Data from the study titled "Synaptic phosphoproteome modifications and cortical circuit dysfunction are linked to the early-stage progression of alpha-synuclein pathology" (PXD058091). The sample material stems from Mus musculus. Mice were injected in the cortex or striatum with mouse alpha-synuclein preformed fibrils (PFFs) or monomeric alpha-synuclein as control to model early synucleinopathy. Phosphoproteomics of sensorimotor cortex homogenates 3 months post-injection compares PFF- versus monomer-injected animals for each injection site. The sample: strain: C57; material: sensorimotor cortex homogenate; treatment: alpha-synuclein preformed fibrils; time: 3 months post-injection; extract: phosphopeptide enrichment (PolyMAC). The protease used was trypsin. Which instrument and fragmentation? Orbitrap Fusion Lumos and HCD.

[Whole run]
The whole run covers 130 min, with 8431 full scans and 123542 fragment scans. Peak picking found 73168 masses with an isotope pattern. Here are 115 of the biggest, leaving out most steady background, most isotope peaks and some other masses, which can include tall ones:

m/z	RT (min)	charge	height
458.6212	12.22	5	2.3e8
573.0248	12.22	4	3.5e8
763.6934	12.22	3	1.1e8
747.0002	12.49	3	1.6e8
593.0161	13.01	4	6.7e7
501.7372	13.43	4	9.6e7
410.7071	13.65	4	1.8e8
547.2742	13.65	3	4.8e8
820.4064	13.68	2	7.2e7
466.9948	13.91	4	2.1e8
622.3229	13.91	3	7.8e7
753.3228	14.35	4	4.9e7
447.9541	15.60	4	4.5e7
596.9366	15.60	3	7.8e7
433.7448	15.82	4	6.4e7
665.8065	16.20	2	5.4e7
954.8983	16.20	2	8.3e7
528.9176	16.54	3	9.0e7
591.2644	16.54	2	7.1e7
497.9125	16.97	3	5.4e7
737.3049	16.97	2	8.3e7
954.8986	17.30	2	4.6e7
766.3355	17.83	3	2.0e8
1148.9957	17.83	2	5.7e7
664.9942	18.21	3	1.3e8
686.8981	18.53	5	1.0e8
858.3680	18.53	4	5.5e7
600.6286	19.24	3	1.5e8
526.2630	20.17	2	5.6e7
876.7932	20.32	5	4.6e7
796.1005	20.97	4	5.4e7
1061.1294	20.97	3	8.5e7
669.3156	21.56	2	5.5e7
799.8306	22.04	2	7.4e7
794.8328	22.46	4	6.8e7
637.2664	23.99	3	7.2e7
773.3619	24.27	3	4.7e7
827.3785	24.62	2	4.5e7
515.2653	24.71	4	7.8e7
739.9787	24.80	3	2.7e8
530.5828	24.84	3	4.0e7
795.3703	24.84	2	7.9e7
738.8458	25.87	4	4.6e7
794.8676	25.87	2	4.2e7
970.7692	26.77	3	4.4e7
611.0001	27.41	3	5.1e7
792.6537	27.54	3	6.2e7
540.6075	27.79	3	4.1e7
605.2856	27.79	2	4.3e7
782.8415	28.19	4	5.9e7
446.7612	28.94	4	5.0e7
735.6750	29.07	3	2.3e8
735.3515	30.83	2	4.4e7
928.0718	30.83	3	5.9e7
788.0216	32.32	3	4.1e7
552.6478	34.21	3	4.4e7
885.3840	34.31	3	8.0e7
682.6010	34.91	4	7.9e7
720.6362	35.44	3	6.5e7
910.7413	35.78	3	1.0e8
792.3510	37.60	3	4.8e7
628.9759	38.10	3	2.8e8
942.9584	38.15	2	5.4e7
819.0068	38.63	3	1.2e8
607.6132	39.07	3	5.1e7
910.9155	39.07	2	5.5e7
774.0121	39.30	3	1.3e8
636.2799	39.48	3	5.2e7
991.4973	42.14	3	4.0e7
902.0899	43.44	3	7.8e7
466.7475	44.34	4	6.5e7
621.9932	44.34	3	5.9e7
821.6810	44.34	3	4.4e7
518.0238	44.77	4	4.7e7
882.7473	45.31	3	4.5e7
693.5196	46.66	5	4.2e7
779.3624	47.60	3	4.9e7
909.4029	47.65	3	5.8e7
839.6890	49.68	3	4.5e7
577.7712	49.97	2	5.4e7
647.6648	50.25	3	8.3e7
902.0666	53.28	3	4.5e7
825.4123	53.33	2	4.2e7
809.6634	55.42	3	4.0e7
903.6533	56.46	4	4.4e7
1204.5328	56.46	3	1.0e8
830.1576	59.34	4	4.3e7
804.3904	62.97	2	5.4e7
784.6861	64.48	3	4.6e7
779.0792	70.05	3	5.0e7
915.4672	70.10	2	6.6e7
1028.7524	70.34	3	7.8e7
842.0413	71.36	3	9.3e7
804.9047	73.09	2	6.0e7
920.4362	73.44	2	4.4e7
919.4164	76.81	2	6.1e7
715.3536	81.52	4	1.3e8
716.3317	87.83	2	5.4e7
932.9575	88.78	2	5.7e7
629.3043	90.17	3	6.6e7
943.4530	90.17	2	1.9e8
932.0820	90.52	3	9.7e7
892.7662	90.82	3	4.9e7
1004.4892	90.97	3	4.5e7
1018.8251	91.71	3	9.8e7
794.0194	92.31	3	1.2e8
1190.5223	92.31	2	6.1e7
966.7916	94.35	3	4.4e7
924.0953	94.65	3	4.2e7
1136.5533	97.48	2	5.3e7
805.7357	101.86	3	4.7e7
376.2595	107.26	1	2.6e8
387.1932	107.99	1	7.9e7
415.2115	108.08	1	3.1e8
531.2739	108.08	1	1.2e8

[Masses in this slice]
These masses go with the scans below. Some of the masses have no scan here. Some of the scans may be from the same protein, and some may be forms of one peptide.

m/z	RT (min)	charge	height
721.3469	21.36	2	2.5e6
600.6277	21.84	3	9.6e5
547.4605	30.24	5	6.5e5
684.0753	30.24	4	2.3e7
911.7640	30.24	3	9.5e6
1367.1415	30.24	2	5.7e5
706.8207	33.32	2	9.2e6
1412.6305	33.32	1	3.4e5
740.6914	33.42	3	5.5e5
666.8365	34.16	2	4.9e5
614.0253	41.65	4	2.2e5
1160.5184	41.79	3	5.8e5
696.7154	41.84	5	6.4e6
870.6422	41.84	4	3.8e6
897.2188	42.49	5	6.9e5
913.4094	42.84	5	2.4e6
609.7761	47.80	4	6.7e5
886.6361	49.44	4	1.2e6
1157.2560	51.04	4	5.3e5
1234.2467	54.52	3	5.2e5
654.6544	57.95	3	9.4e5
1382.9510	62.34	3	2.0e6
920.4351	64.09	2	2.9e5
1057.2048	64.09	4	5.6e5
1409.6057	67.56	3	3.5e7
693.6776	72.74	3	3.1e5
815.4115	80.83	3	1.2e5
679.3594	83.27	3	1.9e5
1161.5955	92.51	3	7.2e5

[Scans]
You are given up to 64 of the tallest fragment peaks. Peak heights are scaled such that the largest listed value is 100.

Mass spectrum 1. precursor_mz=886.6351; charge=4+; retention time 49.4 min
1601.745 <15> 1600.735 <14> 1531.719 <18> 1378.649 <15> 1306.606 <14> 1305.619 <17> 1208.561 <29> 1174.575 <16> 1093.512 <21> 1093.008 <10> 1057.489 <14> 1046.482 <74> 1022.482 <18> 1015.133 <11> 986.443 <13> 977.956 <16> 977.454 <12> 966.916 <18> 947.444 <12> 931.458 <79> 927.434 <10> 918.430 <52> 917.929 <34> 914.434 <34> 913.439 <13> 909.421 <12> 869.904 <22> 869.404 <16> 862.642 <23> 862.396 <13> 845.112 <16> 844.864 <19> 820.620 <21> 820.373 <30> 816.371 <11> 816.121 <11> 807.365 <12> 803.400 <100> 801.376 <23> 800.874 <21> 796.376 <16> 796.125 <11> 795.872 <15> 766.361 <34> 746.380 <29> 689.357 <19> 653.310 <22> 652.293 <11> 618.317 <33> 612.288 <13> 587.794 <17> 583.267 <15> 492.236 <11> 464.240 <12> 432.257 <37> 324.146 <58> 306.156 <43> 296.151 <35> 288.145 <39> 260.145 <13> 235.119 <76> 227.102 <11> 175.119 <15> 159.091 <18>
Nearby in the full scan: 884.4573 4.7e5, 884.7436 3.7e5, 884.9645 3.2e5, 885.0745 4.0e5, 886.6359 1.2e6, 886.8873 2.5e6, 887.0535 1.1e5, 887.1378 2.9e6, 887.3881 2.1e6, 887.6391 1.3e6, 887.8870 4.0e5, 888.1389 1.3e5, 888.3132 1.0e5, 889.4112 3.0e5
Plausible peptides:
- APHWTS[Phospho]ASLTEAAAHPHS[Phospho]PEMKDQGGAGEGLSR | 50%
- APHWTSAS[Phospho]LTEAAAHPHS[Phospho]PEMKDQGGAGEGLSR | 35%
- APHWTSASLT[Phospho]EAAAHPHS[Phospho]PEMKDQGGAGEGLSR | 5%
Localization is not certain.
Protein: Microtubule-associated protein 2 (Map2, P20357)
Fragment ions (first sequence):
159.091 → imm(W)
175.119 → y1
227.102 → PE internal
235.119 → PH internal
288.145 → b3-H2O
296.151 → HW-CO internal
306.156 → b3
324.146 → HW internal
432.257 → y4
464.240 → a4
492.236 → b4
587.794 → y12^2+
618.317 → y6
653.310 → y13^2+
689.357 → y7
746.380 → y8
766.361 → y15^2+
800.874 → y16-H3PO4^2+
801.376 → y16-H3PO4^2+ iso1
803.400 → y9
820.373 → b8-H3PO4
869.404 → y17-H3PO4^2+
869.904 → y17-H3PO4^2+ iso1
913.439 → y10-H2O
914.434 → y10-NH3
917.929 → y18-H3PO4^2+
918.430 → y18-H3PO4^2+ iso1
931.458 → y10
966.916 → y18^2+
1046.482 → y11
1057.489 → y21-H3PO4^2+
1093.008 → y22-H3PO4^2+
1093.512 → y22-H3PO4^2+ iso1
1174.575 → y12
1305.619 → y13
1531.719 → y15
1600.735 → y16-H3PO4
1601.745 → y16-H3PO4 iso1

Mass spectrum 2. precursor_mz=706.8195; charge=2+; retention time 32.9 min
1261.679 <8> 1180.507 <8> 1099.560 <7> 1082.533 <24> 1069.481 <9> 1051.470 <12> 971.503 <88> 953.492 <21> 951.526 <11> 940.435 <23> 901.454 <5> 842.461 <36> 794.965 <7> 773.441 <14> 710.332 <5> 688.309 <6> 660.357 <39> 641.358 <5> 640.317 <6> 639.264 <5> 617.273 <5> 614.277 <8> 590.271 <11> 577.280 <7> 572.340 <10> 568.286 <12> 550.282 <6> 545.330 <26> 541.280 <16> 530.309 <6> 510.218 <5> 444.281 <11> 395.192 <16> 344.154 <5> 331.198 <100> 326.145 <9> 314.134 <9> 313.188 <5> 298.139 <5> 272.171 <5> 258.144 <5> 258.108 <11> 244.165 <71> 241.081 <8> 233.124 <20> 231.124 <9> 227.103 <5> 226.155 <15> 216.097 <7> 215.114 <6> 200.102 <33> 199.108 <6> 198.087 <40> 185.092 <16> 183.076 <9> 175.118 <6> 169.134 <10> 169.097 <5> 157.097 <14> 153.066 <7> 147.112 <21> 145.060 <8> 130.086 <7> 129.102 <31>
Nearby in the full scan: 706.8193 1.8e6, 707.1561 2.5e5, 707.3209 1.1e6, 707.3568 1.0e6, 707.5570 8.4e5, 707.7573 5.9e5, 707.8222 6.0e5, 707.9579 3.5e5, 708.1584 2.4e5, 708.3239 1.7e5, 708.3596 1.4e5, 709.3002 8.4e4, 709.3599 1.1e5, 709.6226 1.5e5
Plausible peptides:
- GSAQES[Phospho]LDTISPK | 99%
Protein: Microtubule-associated protein 2 (Map2, P20357)
Fragment ions:
129.102 → y1-H2O
130.086 → y1-NH3
145.060 → b2
147.112 → y1
157.097 → SP-CO internal
185.092 → SP internal
198.087 → b3-H2O
200.102 → AQ internal
216.097 → b3
226.155 → y2-H2O
244.165 → y2
258.108 → QE internal
313.188 → y3-H2O
326.145 → b4-H2O
331.198 → y3
344.154 → b4
444.281 → y4
545.330 → y5
550.282 → y10-H3PO4^2+
590.271 → y10-H2O^2+
660.357 → y6
773.441 → y7
842.461 → y8-H3PO4
940.435 → y8
971.503 → y9-H3PO4
1051.470 → y9-H2O
1069.481 → y9
1099.560 → y10-H3PO4
1180.507 → y10-NH3

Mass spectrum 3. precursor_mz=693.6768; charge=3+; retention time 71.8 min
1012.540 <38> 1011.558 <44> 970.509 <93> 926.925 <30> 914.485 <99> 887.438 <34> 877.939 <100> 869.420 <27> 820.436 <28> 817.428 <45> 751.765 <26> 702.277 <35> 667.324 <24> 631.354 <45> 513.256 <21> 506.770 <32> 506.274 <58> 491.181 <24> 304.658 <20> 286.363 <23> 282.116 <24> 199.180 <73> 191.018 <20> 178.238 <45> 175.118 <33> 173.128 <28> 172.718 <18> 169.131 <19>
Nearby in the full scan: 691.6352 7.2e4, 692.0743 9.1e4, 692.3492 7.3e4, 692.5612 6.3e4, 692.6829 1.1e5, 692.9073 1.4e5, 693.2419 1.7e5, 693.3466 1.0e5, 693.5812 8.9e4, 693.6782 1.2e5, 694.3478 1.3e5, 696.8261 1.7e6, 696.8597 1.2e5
Plausible peptides:
- LLDAQRGS[Phospho]FPPWVQQTR | 90%
Protein: Synaptic Ras GTPase activating protein 1 homolog (rat) (Syngap1, A0A0J9YUM2)
Fragment ions:
175.118 → y1
199.180 → a2
506.274 → y8^2+
631.354 → y5
817.428 → y6
820.436 → y14-H3PO4^2+
869.420 → y14^2+
877.939 → y15-H3PO4^2+
914.485 → y7
926.925 → y15^2+
970.509 → b9-H3PO4

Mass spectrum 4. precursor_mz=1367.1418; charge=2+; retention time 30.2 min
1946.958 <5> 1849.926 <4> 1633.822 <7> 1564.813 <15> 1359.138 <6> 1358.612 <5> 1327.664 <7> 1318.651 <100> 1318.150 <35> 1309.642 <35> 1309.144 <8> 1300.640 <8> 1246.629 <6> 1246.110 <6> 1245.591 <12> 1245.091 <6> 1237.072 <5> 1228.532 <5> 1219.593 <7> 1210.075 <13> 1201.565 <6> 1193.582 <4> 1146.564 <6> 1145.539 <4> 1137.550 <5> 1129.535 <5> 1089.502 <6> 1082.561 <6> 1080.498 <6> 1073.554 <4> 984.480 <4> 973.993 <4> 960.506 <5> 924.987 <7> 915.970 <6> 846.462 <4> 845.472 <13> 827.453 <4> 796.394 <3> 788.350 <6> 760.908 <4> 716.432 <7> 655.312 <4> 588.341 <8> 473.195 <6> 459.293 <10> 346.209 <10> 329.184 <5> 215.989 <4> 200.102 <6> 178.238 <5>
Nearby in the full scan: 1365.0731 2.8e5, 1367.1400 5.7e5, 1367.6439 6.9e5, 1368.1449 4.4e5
Plausible peptides:
- GSAQESLDTIS[Phospho]PKNQHDEKELQAK | 90%
- GSAQESLDT[Phospho]ISPKNQHDEKELQAK | 5%
Localization is not certain.
Protein: Microtubule-associated protein 2 (Map2, P20357)
Fragment ions (first sequence):
329.184 → y3-NH3
346.209 → y3
459.293 → y4
473.195 → b5
588.341 → y5
655.312 → b7-H2O
716.432 → y6
788.350 → b8
827.453 → y7-H2O
845.472 → y7
960.506 → y8
984.480 → b10-H2O
1145.539 → b21-H3PO4^2+
1146.564 → y20-H3PO4^2+
1245.091 → b23-H3PO4^2+
1245.591 → b23-H3PO4^2+ iso1
1246.110 → y22-H3PO4^2+
1318.150 → p-H3PO4^2+
1318.651 → p-H3PO4^2+ iso1
1358.612 → p-NH3^2+
1564.813 → y13
1633.822 → y14-H3PO4

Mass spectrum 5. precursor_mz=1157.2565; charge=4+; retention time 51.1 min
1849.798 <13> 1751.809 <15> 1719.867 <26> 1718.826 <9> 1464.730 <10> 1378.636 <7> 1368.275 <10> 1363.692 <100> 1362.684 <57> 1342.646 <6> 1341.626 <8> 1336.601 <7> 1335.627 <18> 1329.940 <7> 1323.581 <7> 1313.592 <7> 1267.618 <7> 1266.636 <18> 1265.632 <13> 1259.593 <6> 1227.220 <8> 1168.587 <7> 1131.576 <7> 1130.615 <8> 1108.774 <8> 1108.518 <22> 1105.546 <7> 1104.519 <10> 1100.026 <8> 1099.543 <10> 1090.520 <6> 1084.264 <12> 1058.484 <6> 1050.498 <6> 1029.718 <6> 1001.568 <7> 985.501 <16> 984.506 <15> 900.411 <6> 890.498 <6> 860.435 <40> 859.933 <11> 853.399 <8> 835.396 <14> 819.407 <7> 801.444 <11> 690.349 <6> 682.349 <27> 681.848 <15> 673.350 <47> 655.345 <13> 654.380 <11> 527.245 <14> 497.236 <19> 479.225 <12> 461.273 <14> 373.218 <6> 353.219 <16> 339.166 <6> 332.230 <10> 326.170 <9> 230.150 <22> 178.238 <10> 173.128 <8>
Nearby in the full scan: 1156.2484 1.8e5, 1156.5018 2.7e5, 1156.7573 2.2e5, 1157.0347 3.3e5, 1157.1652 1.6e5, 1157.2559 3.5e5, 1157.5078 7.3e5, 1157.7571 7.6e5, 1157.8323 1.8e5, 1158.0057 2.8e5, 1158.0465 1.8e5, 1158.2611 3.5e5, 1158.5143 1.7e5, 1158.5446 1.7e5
Plausible peptides:
- VTKPDLVHQEAVDKEES[Phospho]YES[Phospho]S[Phospho]GEHESLTMESLKPDEGKK | 20%
- VTKPDLVHQEAVDKEES[Phospho]YESS[Phospho]GEHES[Phospho]LTMESLKPDEGKK | 10%
- VTKPDLVHQEAVDKEES[Phospho]YES[Phospho]SGEHES[Phospho]LTMESLKPDEGKK | 10%
- VTKPDLVHQEAVDKEESYES[Phospho]S[Phospho]GEHES[Phospho]LTMESLKPDEGKK | 10%
- anything else | 50%
Localization is not certain.
Protein: Microtubule-associated protein 2 (Map2, P20357), if the peptide is right
Fragment ions (first sequence):
173.128 → a2
326.170 → PDL internal
332.230 → y3
461.273 → y4
527.245 → PDEGK internal
654.380 → b6
655.345 → y6-H2O
673.350 → y6
681.848 → y12^2+
801.444 → y7
890.498 → b8
1001.568 → y9
1090.520 → b19-H3PO4^2+
1130.615 → y10
1362.684 → y12

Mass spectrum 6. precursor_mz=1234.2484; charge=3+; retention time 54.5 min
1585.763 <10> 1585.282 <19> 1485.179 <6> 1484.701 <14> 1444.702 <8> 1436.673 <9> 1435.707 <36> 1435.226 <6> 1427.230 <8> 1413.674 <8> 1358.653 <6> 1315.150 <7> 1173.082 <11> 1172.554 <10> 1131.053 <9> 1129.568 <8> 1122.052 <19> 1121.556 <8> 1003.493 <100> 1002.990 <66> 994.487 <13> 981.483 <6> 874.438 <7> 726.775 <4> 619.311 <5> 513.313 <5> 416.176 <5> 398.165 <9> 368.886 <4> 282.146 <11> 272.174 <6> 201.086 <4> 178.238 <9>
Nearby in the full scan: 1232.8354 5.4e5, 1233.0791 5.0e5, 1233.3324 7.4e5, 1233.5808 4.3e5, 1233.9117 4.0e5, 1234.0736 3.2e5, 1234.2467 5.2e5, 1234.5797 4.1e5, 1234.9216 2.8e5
Plausible peptides:
- SGTSTPTTPGSTAITPGT[Phospho]PPSYSSRTPGTPGTPSYPR via the M+1 peak | 35%
- SGTSTPTTPGSTAIT[Phospho]PGTPPSYSSRTPGTPGTPSYPR via the M+1 peak | 5%
- anything else | 60%
Localization is not certain.
Protein: Microtubule-associated protein 2 (Map2, P20357), if the peptide is right
Fragment ions (first sequence):
272.174 → y2
282.146 → PPS internal
416.176 → b5-H2O
619.311 → y5
874.438 → y8
994.487 → y19-NH3^2+
1002.990 → y19^2+
1003.493 → y19^2+ iso1
1121.556 → y22-H3PO4^2+
1122.052 → y22-H3PO4^2+ iso1
1129.568 → y11
1435.226 → y29-H3PO4^2+

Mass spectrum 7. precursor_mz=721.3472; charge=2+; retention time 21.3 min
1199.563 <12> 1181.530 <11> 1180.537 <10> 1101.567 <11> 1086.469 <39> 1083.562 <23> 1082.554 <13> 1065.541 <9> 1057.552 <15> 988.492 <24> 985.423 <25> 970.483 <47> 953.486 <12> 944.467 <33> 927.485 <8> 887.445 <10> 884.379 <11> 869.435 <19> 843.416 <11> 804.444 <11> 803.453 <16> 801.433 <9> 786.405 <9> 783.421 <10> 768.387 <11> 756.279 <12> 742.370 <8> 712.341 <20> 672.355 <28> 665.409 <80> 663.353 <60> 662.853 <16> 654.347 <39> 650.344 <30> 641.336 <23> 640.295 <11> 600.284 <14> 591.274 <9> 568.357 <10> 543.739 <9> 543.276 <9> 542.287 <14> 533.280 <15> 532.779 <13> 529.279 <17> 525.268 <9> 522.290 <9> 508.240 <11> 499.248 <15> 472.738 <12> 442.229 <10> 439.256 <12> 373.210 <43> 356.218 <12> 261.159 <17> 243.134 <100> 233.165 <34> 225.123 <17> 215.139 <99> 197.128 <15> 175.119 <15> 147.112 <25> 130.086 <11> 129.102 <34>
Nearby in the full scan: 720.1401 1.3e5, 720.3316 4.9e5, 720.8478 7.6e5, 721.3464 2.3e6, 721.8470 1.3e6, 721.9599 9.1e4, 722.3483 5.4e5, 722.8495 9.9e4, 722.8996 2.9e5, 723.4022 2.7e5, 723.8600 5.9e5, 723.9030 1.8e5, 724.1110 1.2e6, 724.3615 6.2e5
Plausible peptides:
- ELITTKDTS[Phospho]PEK | 95%
- ELITTKDT[Phospho]SPEK | 5%
Localization is not certain.
Protein: Microtubule-associated protein 2 (Map2, P20357)
Fragment ions (first sequence):
129.102 → y1-H2O
130.086 → y1-NH3
147.112 → y1
215.139 → a2
225.123 → b2-H2O
243.134 → b2
356.218 → b3
373.210 → y3
439.256 → b4-H2O
442.229 → y4-H3PO4
543.276 → y5-H3PO4
543.739 → y9^2+
591.274 → y10-H2O^2+
600.284 → y10^2+
672.355 → p-H3PO4^2+
712.341 → p-H2O^2+
756.279 → y6
783.421 → b7-H2O
786.405 → y7-H3PO4
801.433 → b7
884.379 → y7
887.445 → y8-H3PO4
985.423 → y8
988.492 → y9-H3PO4
1086.469 → y9
1101.567 → y10-H3PO4
1181.530 → y10-H2O
1199.563 → y10

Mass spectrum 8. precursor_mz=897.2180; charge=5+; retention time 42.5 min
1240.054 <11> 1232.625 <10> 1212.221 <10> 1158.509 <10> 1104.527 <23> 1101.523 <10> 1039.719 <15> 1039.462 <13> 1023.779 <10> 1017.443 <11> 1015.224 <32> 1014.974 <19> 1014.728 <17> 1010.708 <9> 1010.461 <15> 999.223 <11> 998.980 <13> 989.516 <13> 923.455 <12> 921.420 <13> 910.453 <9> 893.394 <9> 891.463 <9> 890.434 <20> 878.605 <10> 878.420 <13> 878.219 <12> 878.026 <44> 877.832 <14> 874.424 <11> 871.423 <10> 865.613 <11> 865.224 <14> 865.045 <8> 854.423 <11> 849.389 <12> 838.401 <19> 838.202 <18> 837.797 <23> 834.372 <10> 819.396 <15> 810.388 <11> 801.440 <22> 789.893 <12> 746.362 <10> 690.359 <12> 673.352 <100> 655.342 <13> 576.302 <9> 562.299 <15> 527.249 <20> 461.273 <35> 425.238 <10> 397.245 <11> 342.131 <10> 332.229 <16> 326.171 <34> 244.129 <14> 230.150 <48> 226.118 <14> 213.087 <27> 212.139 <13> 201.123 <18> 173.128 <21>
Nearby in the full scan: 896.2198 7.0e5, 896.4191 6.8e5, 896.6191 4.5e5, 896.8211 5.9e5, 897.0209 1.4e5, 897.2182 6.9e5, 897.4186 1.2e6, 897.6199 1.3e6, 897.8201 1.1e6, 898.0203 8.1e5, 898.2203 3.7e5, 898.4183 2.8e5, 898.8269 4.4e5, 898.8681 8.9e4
Plausible peptides:
- VTKPDLVHQEAVDKEESYES[Phospho]SGEHESLTM[Oxidation]ESLKPDEGKK | 20%
- VTKPDLVHQEAVDKEESYESS[Phospho]GEHESLTM[Oxidation]ESLKPDEGKK | 20%
- VTKPDLVHQEAVDKEES[Phospho]YESSGEHESLTM[Oxidation]ESLKPDEGKK | 15%
- VTKPDLVHQEAVDKEESY[Phospho]ESSGEHESLTM[Oxidation]ESLKPDEGKK | 15%
- anything else | 30%
Localization is not certain.
Protein: Microtubule-associated protein 2 (Map2, P20357), if the peptide is right
Fragment ions (first sequence):
173.128 → a2
201.123 → b2
326.171 → PDL internal
332.229 → y3
342.131 → PDE internal
425.238 → PDLV internal
461.273 → y4
527.249 → PDEGK internal
562.299 → PDLVH internal
576.302 → y5
655.342 → y6-H2O
673.352 → y6
690.359 → PDLVHQ internal
789.893 → y14^2+
801.440 → y7
854.423 → y15^2+
1017.443 → y26^3+
1240.054 → y22-H3PO4^2+

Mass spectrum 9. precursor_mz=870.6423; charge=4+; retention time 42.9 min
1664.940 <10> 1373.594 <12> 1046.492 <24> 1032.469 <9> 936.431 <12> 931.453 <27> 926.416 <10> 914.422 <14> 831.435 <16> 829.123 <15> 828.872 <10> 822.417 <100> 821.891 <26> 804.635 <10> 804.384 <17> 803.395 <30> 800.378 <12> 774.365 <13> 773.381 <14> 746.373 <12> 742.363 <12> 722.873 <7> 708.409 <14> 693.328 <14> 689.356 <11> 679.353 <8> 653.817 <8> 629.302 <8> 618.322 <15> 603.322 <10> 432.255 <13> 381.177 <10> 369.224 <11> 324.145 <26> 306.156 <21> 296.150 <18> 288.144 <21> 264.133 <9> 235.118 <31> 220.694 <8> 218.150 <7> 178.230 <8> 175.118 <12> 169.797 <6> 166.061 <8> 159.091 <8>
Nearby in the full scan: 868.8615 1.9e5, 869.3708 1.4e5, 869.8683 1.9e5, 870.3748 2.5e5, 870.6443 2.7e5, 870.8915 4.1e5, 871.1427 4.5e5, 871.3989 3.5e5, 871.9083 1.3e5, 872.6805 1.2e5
Plausible peptides:
- APHWTSASLTEAAAHPHS[Phospho]PEM[Oxidation]KDQGGAGEGLSR | 45%
- APHWTS[Phospho]ASLTEAAAHPHSPEM[Oxidation]KDQGGAGEGLSR | 15%
- APHWTSAS[Phospho]LTEAAAHPHSPEM[Oxidation]KDQGGAGEGLSR | 15%
- APHWTSASLT[Phospho]EAAAHPHSPEM[Oxidation]KDQGGAGEGLSR | 5%
- anything else | 20%
Localization is not certain.
Protein: Microtubule-associated protein 2 (Map2, P20357)
Fragment ions (first sequence):
159.091 → imm(W)
175.118 → y1
288.144 → b3-H2O
306.156 → b3
432.255 → y4
618.322 → y6
689.356 → y7
742.363 → y15-CH4SO^2+
746.373 → y8
774.365 → y15^2+
803.395 → y9
914.422 → y10-NH3
931.453 → y10
1046.492 → y11

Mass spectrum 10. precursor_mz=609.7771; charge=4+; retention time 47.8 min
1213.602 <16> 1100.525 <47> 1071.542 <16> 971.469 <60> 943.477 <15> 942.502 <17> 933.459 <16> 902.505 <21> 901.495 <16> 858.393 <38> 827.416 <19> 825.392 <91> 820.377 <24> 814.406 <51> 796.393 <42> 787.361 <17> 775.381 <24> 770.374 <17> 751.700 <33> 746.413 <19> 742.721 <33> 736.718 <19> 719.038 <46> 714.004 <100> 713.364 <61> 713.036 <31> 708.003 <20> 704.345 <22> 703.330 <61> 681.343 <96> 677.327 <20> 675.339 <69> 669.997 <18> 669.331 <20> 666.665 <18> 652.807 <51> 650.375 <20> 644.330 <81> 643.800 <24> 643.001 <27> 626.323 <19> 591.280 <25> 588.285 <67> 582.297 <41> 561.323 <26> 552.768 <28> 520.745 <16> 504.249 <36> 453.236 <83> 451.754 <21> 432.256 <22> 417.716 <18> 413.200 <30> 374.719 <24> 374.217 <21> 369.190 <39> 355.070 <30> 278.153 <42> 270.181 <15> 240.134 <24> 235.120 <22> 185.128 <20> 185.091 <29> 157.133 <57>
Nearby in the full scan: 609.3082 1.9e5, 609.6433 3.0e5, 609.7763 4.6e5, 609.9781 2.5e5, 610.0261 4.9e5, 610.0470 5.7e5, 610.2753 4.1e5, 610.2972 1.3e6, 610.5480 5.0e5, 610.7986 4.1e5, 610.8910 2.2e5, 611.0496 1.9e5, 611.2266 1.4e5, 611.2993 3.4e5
Plausible peptides:
- APHWTS[Phospho]ASLTEAAAHPHSPEMK | 45%
- APHWT[Phospho]SASLTEAAAHPHSPEMK | 35%
- APHWTSAS[Phospho]LTEAAAHPHSPEMK | 10%
Localization is not certain.
Protein: Microtubule-associated protein 2 (Map2, P20357)
Fragment ions (first sequence):
278.153 → y2
413.200 → y7^2+
504.249 → y4
552.768 → y10^2+
588.285 → y11^2+
591.280 → y5
643.800 → y12-H2O^2+
652.807 → y12^2+
703.330 → y13^2+
820.377 → b8-H3PO4
825.392 → y7
933.459 → b9-H3PO4

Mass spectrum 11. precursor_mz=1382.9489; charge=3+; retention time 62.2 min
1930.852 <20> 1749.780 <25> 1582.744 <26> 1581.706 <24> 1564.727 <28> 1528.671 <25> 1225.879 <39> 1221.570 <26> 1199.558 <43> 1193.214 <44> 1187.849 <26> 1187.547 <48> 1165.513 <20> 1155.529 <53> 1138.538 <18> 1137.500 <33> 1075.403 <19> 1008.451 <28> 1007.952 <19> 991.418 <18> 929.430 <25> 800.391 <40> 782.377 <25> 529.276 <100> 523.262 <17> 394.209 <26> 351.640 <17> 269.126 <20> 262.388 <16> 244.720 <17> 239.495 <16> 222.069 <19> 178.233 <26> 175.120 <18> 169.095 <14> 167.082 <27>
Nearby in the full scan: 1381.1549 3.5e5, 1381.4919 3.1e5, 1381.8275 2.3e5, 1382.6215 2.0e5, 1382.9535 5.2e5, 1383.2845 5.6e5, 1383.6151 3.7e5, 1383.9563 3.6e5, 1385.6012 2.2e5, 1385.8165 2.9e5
Plausible peptides:
- ASQPS[Phospho]PPAQEAGYSTLAQSYTPDHPSELPEEPSSPQER via the M+1 peak | 20%
- ASQPSPPAQEAGYSTLAQSYT[Phospho]PDHPSELPEEPSSPQER via the M+1 peak | 15%
- AS[Phospho]QPSPPAQEAGYSTLAQSYTPDHPSELPEEPSSPQER via the M+1 peak | 10%
- ASQPSPPAQEAGYSTLAQS[Phospho]YTPDHPSELPEEPSSPQER via the M+1 peak | 5%
- anything else | 50%
Localization is not certain.
Protein: Microtubule-associated protein 2 (Map2, P20357), if the peptide is right
Fragment ions (first sequence):
175.120 → y1
269.126 → b3-H2O
394.209 → PPAQ internal
529.276 → y4
782.377 → y7-H2O
800.391 → y7
929.430 → y8
1007.952 → y18-NH3^2+
1008.451 → y18-NH3^2+ iso1
1137.500 → y10-H2O
1155.529 → y10
1528.671 → y28-NH3^2+
1564.727 → y14-NH3
1749.780 → y32^2+
1930.852 → y17

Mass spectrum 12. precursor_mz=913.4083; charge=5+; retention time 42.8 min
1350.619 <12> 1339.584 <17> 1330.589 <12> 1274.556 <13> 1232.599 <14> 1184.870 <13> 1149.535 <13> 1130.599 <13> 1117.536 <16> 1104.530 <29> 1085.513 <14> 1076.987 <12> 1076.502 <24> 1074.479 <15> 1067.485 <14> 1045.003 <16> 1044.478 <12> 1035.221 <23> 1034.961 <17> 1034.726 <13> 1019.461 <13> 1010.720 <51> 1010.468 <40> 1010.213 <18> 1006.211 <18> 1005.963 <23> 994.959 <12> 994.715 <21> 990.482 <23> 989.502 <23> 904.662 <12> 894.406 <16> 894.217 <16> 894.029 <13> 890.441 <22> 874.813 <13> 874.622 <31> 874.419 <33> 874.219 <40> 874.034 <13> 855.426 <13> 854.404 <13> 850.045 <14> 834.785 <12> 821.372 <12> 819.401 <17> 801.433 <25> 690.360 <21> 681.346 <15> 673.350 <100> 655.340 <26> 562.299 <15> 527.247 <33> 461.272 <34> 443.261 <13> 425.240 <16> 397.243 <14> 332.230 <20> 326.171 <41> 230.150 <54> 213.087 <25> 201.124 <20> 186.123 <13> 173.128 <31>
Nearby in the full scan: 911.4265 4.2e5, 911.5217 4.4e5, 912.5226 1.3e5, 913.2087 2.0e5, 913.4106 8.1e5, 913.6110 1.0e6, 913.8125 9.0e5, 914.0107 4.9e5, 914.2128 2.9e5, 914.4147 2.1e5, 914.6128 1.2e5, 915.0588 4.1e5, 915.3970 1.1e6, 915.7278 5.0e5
Plausible peptides: unassigned

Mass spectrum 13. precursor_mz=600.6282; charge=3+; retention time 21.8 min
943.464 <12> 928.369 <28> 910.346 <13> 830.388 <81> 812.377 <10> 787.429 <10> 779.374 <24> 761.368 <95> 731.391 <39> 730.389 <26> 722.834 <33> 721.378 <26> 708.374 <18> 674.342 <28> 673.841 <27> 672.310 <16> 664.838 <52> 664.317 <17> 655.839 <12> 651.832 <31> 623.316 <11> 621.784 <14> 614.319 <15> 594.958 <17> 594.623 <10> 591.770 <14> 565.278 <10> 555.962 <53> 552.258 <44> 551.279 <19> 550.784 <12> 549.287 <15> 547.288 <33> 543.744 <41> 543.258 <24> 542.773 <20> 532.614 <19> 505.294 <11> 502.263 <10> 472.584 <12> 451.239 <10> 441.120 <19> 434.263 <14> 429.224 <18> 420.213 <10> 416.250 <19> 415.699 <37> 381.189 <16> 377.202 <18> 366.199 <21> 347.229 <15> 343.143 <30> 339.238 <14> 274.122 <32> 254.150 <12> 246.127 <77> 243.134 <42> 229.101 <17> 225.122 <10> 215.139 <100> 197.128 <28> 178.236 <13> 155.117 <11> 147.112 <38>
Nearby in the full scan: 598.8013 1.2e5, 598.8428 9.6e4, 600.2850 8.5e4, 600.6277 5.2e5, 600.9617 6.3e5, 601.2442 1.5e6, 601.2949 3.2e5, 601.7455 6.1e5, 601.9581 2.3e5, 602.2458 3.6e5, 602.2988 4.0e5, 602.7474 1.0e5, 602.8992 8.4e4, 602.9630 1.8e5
Relative to scan 7, this peptide measures about 358.18 Da heavier. The peaks in common include scan 7's b2 and y1. Shifted by that mass, divided by the ion's charge: that scan's y3 to 731.391 (y6 here), y9^2+ to 722.834 (y12^2+ here), y10^2+ to 779.374 (y13^2+ here).
Plausible peptides:
- ELITTKDTS[Phospho]PEKTEK | 80%
- ELITTKDT[Phospho]SPEKTEK | 20%
Localization is not certain.
Protein: Microtubule-associated protein 2 (Map2, P20357)
Fragment ions (first sequence):
147.112 → y1
215.139 → a2
225.122 → b2-H2O
243.134 → b2
366.199 → y6^2+
377.202 → y3
451.239 → y8-H3PO4^2+
505.294 → y4
594.623 → p-H2O^3+
594.958 → p-NH3^3+
621.784 → y10^2+
623.316 → y11-H3PO4^2+
672.310 → y11^2+
673.841 → y12-H3PO4^2+
674.342 → y12-H3PO4^2+ iso1
722.834 → y12^2+
730.389 → y13-H3PO4^2+
731.391 → y6
779.374 → y13^2+

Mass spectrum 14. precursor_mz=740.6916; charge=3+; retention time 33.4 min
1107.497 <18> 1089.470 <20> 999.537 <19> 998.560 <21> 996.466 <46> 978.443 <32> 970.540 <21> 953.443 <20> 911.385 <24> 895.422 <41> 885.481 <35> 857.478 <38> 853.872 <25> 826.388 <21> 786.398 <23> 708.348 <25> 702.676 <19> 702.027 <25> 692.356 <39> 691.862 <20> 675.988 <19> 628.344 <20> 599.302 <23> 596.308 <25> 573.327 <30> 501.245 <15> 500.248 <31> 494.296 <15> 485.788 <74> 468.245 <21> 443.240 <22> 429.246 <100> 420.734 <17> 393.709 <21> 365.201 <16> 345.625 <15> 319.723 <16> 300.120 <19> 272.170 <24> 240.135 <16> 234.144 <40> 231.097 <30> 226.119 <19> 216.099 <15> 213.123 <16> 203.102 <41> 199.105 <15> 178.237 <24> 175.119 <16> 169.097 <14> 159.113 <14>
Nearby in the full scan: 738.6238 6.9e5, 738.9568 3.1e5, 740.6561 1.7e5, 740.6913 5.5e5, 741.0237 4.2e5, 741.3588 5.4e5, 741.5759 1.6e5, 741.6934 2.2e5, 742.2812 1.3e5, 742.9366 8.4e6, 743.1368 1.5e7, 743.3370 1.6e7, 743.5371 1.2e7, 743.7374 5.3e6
Plausible peptides:
- LRDDKTGVIQTS[Phospho]TEQSFSK | 80%
- LRDDKTGVIQTST[Phospho]EQSFSK | 10%
- LRDDKTGVIQT[Phospho]STEQSFSK | 10%
Localization is not certain.
Protein: Microtubule-associated protein 2 (Map2, P20357)
Fragment ions (first sequence):
234.144 → y2
365.201 → b6^2+
393.709 → b7^2+
443.240 → b8^2+
468.245 → y4
500.248 → b4
596.308 → y5
628.344 → b5
786.398 → b7
826.388 → y7
857.478 → a8
885.481 → b8
895.422 → y8-H3PO4
996.466 → y9-H3PO4
998.560 → b9

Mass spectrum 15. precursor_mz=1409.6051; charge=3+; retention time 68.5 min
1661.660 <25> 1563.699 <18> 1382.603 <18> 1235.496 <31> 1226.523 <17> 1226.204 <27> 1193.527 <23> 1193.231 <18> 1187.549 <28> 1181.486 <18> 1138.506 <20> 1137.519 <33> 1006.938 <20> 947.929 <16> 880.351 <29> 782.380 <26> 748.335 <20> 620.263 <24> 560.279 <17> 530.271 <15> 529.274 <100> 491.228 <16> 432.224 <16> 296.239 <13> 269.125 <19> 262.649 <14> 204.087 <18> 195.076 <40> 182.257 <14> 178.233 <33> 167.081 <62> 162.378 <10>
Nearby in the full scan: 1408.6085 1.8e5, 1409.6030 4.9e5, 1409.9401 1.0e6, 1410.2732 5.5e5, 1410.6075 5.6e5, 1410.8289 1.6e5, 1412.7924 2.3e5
Plausible peptides:
- ASQPS[Phospho]PPAQEAGYSTLAQSYTPDHPSELPEEPSS[Phospho]PQER via the M+1 peak | 15%
- ASQPSPPAQEAGYSTLAQSYT[Phospho]PDHPSELPEEPSS[Phospho]PQER via the M+1 peak | 10%
- AS[Phospho]QPSPPAQEAGYSTLAQSYTPDHPSELPEEPSS[Phospho]PQER via the M+1 peak | 5%
- anything else | 70%
Localization is not certain.
Protein: Microtubule-associated protein 2 (Map2, P20357), if the peptide is right
Fragment ions (first sequence):
269.125 → b3-H2O
432.224 → y3
529.274 → y4
782.380 → y7-H3PO4
880.351 → y7
1137.519 → y10-H3PO4
1181.486 → y20^2+
1235.496 → y10
1563.699 → y14-H3PO4

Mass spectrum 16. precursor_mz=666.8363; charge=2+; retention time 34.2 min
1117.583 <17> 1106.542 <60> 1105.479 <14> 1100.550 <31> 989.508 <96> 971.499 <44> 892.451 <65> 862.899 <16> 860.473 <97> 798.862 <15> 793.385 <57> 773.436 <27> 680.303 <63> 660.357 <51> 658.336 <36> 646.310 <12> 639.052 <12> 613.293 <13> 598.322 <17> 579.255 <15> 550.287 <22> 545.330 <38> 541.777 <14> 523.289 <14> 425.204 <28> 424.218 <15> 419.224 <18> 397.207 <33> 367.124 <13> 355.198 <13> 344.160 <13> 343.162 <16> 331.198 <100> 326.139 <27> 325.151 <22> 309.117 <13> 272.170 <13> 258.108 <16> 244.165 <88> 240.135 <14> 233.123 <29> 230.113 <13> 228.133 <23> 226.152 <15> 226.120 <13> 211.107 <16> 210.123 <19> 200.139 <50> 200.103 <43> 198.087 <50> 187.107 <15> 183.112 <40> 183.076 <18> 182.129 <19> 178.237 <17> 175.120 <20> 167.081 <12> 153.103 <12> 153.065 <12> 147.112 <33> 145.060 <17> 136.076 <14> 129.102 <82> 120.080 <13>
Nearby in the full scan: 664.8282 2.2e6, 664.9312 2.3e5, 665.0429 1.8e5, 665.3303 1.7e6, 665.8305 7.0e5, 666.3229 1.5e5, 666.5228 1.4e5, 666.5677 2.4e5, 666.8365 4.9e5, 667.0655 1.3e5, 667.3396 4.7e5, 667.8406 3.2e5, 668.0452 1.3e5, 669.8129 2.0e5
Compared with scan 2, the neutral mass is about 79.97 Da lighter. Recurring here: that scan's b2, b4, y1, y2, y3, y5, y6 and y7. Moved by the same mass: scan 2's y8 to 860.473, y9 to 989.508.
Plausible peptides:
- GSAQESLDTISPK | 99%
Protein: Microtubule-associated protein 2 (Map2, P20357)
Fragment ions:
129.102 → y1-H2O
145.060 → b2
147.112 → y1
198.087 → b3-H2O
244.165 → y2
331.198 → y3
344.160 → b4
545.330 → y5
550.287 → y10-H2O^2+
660.357 → y6
773.436 → y7
860.473 → y8
971.499 → y9-H2O
989.508 → y9
1100.550 → y10-NH3
1117.583 → y10

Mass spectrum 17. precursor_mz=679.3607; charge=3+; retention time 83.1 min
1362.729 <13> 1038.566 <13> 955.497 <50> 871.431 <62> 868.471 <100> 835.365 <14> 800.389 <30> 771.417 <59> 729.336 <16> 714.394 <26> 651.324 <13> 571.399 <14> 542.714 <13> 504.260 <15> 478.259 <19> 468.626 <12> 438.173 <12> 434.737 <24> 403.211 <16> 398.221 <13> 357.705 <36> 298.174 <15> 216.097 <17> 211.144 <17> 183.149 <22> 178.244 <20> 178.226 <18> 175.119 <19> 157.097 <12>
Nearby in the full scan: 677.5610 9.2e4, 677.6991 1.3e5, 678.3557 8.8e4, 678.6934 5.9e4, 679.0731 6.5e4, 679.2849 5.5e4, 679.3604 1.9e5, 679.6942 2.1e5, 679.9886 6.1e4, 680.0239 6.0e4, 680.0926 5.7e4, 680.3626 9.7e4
Plausible peptides:
- KDEWGLAAPISPGPLTPMR | 99%
Protein: Microtubule-associated protein 2 (Map2, P20357)
Fragment ions:
175.119 → y1
183.149 → PI-CO internal
211.144 → PI internal
298.174 → PIS internal
357.705 → y6^2+
403.211 → y3
434.737 → y8^2+
478.259 → y9^2+
504.260 → y4
714.394 → y6
771.417 → y7
800.389 → b7
868.471 → y8
871.431 → b8
955.497 → y9

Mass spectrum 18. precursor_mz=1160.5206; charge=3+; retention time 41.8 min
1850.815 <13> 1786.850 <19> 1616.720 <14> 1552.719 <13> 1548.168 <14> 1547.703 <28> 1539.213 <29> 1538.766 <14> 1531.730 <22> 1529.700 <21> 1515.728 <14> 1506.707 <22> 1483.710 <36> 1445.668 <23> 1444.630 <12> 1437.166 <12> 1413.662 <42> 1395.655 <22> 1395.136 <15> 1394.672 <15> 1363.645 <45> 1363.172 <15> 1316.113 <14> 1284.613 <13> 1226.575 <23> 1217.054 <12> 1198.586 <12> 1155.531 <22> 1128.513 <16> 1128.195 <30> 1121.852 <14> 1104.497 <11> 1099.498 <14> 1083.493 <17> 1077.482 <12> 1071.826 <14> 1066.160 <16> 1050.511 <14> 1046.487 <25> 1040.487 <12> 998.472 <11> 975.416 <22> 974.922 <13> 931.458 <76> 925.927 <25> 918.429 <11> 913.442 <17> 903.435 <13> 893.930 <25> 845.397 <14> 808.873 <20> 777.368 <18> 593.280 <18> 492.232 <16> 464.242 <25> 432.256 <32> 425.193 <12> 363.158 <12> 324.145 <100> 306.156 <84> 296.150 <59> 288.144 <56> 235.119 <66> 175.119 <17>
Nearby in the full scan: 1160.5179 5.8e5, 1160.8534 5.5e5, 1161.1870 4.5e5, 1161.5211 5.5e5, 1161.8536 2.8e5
Plausible peptides:
- APHWTSASLTEAAAHPHS[Phospho]PEM[Oxidation]KDQGGAGEGLSR | 90%
Protein: Microtubule-associated protein 2 (Map2, P20357)
Fragment ions:
175.119 → y1
288.144 → b3-H2O
306.156 → b3
425.193 → HWT internal
432.256 → y4
464.242 → a4
492.232 → b4
593.280 → b5
808.873 → y16-H3PO4^2+
913.442 → y10-H2O
925.927 → y18-H3PO4^2+
931.458 → y10
974.922 → y18^2+
975.416 → y18^2+ iso1
1046.487 → y11
1104.497 → b21-H3PO4^2+
1316.113 → y26-H3PO4^2+
1394.672 → b14
1395.136 → y28-H3PO4^2+
1445.668 → y29-H3PO4^2+
1483.710 → y15-CH4SO
1529.700 → y15-H2O
1531.730 → b15
1547.703 → y15
1616.720 → y16-H3PO4

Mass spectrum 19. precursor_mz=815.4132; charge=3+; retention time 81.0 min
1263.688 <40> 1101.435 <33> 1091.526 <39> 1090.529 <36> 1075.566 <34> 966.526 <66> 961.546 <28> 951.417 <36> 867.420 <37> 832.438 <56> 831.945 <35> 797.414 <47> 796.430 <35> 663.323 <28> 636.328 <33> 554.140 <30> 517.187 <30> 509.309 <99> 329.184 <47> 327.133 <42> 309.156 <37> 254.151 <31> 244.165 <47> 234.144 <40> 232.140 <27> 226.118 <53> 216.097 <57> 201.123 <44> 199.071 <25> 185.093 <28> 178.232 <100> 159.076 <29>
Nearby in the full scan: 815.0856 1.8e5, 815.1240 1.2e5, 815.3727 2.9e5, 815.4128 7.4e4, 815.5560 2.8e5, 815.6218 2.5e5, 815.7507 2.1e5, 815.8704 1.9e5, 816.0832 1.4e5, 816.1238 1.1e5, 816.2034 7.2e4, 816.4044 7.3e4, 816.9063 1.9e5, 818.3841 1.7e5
Plausible peptides:
- KQST[Phospho]EPSIVMPSIGLSAEPPAPK | 35%
- KQS[Phospho]TEPSIVMPSIGLSAEPPAPK | 30%
- KQSTEPS[Phospho]IVMPSIGLSAEPPAPK | 20%
Localization is not certain.
Protein: Microtubule-associated protein 2 (Map2, P20357)
Fragment ions (first sequence):
244.165 → y2
329.184 → GLSA internal
509.309 → y5
951.417 → b8
966.526 → y10
1263.688 → y13

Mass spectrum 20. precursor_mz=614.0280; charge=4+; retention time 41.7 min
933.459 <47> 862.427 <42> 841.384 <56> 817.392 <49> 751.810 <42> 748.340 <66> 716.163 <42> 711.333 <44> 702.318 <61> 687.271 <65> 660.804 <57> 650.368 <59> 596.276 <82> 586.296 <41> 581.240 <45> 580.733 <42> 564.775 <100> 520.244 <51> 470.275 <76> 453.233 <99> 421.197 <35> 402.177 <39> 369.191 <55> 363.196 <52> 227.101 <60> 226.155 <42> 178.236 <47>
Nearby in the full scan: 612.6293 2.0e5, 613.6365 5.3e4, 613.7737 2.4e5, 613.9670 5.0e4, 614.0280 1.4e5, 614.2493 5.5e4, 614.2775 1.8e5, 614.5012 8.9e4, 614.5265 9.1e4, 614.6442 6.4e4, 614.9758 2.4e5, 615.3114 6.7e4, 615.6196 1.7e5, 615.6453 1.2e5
Plausible peptides:
- APHWTS[Phospho]ASLTEAAAHPHSPEM[Oxidation]K via the M+1 peak | 25%
- APHWT[Phospho]SASLTEAAAHPHSPEM[Oxidation]K via the M+1 peak | 25%
- APHWTSAS[Phospho]LTEAAAHPHSPEM[Oxidation]K via the M+1 peak | 10%
- anything else | 40%
Localization is not certain.
Protein: Microtubule-associated protein 2 (Map2, P20357), if the peptide is right
Fragment ions (first sequence):
421.197 → y7^2+
520.244 → y4
596.276 → y11^2+
660.804 → y12^2+
702.318 → y13-H2O^2+
711.333 → y13^2+
841.384 → y7
933.459 → b9-H3PO4

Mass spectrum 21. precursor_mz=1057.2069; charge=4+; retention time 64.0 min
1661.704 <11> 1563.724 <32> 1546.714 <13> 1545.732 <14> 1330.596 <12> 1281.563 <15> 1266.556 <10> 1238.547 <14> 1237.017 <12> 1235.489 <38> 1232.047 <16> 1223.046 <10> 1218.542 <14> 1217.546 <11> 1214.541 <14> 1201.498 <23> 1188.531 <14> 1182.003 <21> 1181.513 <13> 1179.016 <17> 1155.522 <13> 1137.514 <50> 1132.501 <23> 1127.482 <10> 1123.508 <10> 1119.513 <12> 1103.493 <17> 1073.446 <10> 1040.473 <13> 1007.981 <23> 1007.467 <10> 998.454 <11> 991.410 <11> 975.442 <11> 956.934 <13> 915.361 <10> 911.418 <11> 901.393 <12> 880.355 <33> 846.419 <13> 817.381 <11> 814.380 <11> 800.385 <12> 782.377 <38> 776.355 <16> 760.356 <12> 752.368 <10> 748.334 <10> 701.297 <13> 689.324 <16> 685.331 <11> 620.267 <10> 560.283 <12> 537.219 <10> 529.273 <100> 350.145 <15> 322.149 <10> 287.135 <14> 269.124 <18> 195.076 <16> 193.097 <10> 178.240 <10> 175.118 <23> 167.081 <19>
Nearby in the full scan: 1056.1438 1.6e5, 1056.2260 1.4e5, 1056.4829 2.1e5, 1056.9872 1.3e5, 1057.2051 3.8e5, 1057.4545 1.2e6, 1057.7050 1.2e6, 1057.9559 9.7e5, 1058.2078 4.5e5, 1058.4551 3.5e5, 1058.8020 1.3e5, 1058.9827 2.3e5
Plausible peptides:
- ASQPS[Phospho]PPAQEAGYSTLAQSYTPDHPSELPEEPSS[Phospho]PQER | 65%
- ASQPS[Phospho]PPAQEAGYSTLAQSYTPDHPSELPEEPS[Phospho]SPQER | 25%
Localization is not certain.
Protein: Microtubule-associated protein 2 (Map2, P20357)
Fragment ions (first sequence):
175.118 → y1
269.124 → b3-H2O
287.135 → b3
322.149 → HPS internal
350.145 → PDH internal
529.273 → y4
685.331 → y6-H3PO4
782.377 → y7-H3PO4
846.419 → b9-H3PO4
880.355 → y7
911.418 → y8-H3PO4
956.934 → y17-H3PO4^2+
975.442 → b10-H3PO4
1007.467 → y18-H3PO4^2+
1040.473 → y9-H3PO4
1073.446 → b10
1103.493 → b12-H3PO4
1132.501 → y20-H3PO4^2+
1137.514 → y30^3+
1181.513 → y20^2+
1201.498 → b12
1232.047 → y22-H3PO4^2+
1235.489 → y10
1237.017 → y21-NH3^2+
1266.556 → b13-H3PO4
1281.563 → y34^3+
1563.724 → y14-H3PO4
1661.704 → y14

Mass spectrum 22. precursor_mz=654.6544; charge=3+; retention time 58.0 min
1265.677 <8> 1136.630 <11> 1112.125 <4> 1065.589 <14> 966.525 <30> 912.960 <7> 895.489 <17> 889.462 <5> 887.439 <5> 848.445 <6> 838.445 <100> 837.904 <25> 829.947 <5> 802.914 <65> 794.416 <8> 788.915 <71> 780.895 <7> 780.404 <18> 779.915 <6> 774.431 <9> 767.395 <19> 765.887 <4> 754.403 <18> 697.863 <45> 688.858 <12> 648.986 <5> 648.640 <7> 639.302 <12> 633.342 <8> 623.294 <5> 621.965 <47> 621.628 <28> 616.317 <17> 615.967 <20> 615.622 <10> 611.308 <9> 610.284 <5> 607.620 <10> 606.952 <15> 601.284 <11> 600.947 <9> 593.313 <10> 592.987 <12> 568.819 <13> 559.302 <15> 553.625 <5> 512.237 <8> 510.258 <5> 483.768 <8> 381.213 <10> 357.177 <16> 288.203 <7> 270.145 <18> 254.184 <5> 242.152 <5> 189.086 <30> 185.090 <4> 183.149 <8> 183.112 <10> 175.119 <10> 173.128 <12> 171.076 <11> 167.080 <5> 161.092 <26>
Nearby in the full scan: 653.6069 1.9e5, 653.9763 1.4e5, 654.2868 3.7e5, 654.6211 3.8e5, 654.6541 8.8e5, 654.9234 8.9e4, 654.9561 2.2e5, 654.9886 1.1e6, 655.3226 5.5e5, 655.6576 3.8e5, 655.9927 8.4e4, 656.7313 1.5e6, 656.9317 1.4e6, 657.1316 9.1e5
Plausible peptides:
- STVS[Phospho]IEEAVAKKEESFK | 99%
Protein: Microtubule-associated protein 2 (Map2, P20357)
Fragment ions:
161.092 → a2
171.076 → b2-H2O
189.086 → b2
242.152 → AVA internal
270.145 → b3-H2O
357.177 → b4-H3PO4
381.213 → y3
483.768 → y8^2+
510.258 → y4
568.819 → y10^2+
633.342 → y11^2+
639.302 → y5
648.986 → p-NH3^3+
688.858 → y12-H2O^2+
697.863 → y12^2+
754.403 → y13^2+
767.395 → y6
788.915 → y14-H3PO4^2+
837.904 → y14^2+
838.445 → y15-H3PO4^2+
887.439 → y15^2+
895.489 → y7
966.525 → y8
1065.589 → y9
1136.630 → y10
1265.677 → y11

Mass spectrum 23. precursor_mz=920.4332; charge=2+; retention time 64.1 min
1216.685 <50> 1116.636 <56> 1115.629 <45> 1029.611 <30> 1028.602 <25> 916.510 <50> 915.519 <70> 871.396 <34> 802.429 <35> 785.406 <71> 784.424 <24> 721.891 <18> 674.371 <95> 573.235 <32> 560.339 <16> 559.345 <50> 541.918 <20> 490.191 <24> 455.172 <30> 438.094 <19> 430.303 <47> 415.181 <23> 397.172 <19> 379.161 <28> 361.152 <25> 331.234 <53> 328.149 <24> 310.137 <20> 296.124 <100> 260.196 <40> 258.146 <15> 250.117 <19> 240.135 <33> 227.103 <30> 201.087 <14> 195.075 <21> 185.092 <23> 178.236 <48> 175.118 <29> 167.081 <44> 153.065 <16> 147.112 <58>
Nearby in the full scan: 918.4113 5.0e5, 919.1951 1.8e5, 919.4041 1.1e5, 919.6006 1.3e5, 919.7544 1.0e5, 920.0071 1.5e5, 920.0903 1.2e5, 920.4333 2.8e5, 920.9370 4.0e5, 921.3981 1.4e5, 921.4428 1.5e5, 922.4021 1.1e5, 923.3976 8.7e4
Plausible peptides:
- ETS[Phospho]PETSLIQDEVALK | 85%
- ET[Phospho]SPETSLIQDEVALK | 15%
Localization is not certain.
Protein: Microtubule-associated protein 2 (Map2, P20357)
Fragment ions (first sequence):
147.112 → y1
227.103 → PE internal
260.196 → y2
328.149 → PET internal
331.234 → y3
397.172 → b4-H3PO4
415.181 → PETS internal
430.303 → y4
559.345 → y5
674.371 → y6
721.891 → y13^2+
784.424 → y7-H2O
785.406 → y7-NH3
802.429 → y7
915.519 → y8
1028.602 → y9
1029.611 → y9 iso1
1115.629 → y10
1116.636 → y10 iso1
1216.685 → y11

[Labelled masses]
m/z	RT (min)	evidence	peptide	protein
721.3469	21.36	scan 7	ELITTKDTS[Phospho]PEK (site uncertain)	Map2
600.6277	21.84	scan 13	ELITTKDTS[Phospho]PEKTEK (site uncertain)	Map2
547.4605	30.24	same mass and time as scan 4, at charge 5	GSAQESLDTIS[Phospho]PKNQHDEKELQAK (site uncertain)	Map2
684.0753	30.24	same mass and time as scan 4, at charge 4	GSAQESLDTIS[Phospho]PKNQHDEKELQAK (site uncertain)	Map2
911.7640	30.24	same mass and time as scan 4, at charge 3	GSAQESLDTIS[Phospho]PKNQHDEKELQAK (site uncertain)	Map2
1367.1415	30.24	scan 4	GSAQESLDTIS[Phospho]PKNQHDEKELQAK (site uncertain)	Map2
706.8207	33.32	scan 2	GSAQES[Phospho]LDTISPK	Map2
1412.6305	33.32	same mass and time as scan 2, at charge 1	GSAQES[Phospho]LDTISPK	Map2
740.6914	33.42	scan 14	LRDDKTGVIQTS[Phospho]TEQSFSK (site uncertain)	Map2
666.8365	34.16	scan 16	GSAQESLDTISPK	Map2
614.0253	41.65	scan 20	APHWTS[Phospho]ASLTEAAAHPHSPEM[Oxidation]K via the M+1 peak (only a guess)	Map2, if the peptide is right
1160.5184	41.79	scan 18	APHWTSASLTEAAAHPHS[Phospho]PEM[Oxidation]KDQGGAGEGLSR	Map2
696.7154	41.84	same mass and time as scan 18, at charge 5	APHWTSASLTEAAAHPHS[Phospho]PEM[Oxidation]KDQGGAGEGLSR	Map2
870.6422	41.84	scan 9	APHWTSASLTEAAAHPHS[Phospho]PEM[Oxidation]KDQGGAGEGLSR (site uncertain)	Map2
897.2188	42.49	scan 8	VTKPDLVHQEAVDKEESYES[Phospho]SGEHESLTM[Oxidation]ESLKPDEGKK (only a guess)	Map2, if the peptide is right
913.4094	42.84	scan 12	unknown	-
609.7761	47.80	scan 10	APHWTS[Phospho]ASLTEAAAHPHSPEMK (site uncertain)	Map2
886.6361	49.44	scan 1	APHWTS[Phospho]ASLTEAAAHPHS[Phospho]PEMKDQGGAGEGLSR (site uncertain)	Map2
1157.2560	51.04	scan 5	VTKPDLVHQEAVDKEES[Phospho]YES[Phospho]S[Phospho]GEHESLTMESLKPDEGKK (only a guess)	Map2, if the peptide is right
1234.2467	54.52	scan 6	SGTSTPTTPGSTAITPGT[Phospho]PPSYSSRTPGTPGTPSYPR via the M+1 peak (only a guess)	Map2, if the peptide is right
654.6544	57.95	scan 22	STVS[Phospho]IEEAVAKKEESFK	Map2
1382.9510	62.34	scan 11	ASQPS[Phospho]PPAQEAGYSTLAQSYTPDHPSELPEEPSSPQER via the M+1 peak (only a guess)	Map2, if the peptide is right
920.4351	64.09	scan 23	ETS[Phospho]PETSLIQDEVALK (site uncertain)	Map2
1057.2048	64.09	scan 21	ASQPS[Phospho]PPAQEAGYSTLAQSYTPDHPSELPEEPSS[Phospho]PQER (site uncertain)	Map2
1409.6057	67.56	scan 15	ASQPS[Phospho]PPAQEAGYSTLAQSYTPDHPSELPEEPSS[Phospho]PQER via the M+1 peak (only a guess)	Map2, if the peptide is right
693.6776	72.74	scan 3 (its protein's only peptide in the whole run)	LLDAQRGS[Phospho]FPPWVQQTR	Syngap1 (rests on one peptide)
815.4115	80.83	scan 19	KQST[Phospho]EPSIVMPSIGLSAEPPAPK (site uncertain)	Map2
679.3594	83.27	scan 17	KDEWGLAAPISPGPLTPMR	Map2
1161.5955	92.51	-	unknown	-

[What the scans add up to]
- Scans 1, 2, 4, 7, 9, 10, 13, 14, 16, 17, 18, 19, 21, 22 and 23: 12 peptides of Microtubule-associated protein 2 (Map2, P20357). These scans cover residues 11-43, 236-258, 273-291, 444-479, 598-659, 1005-1019 and 1159-1174 of its 1828 residues. Scans 5, 6, 8, 11, 15 and 20 may belong here too.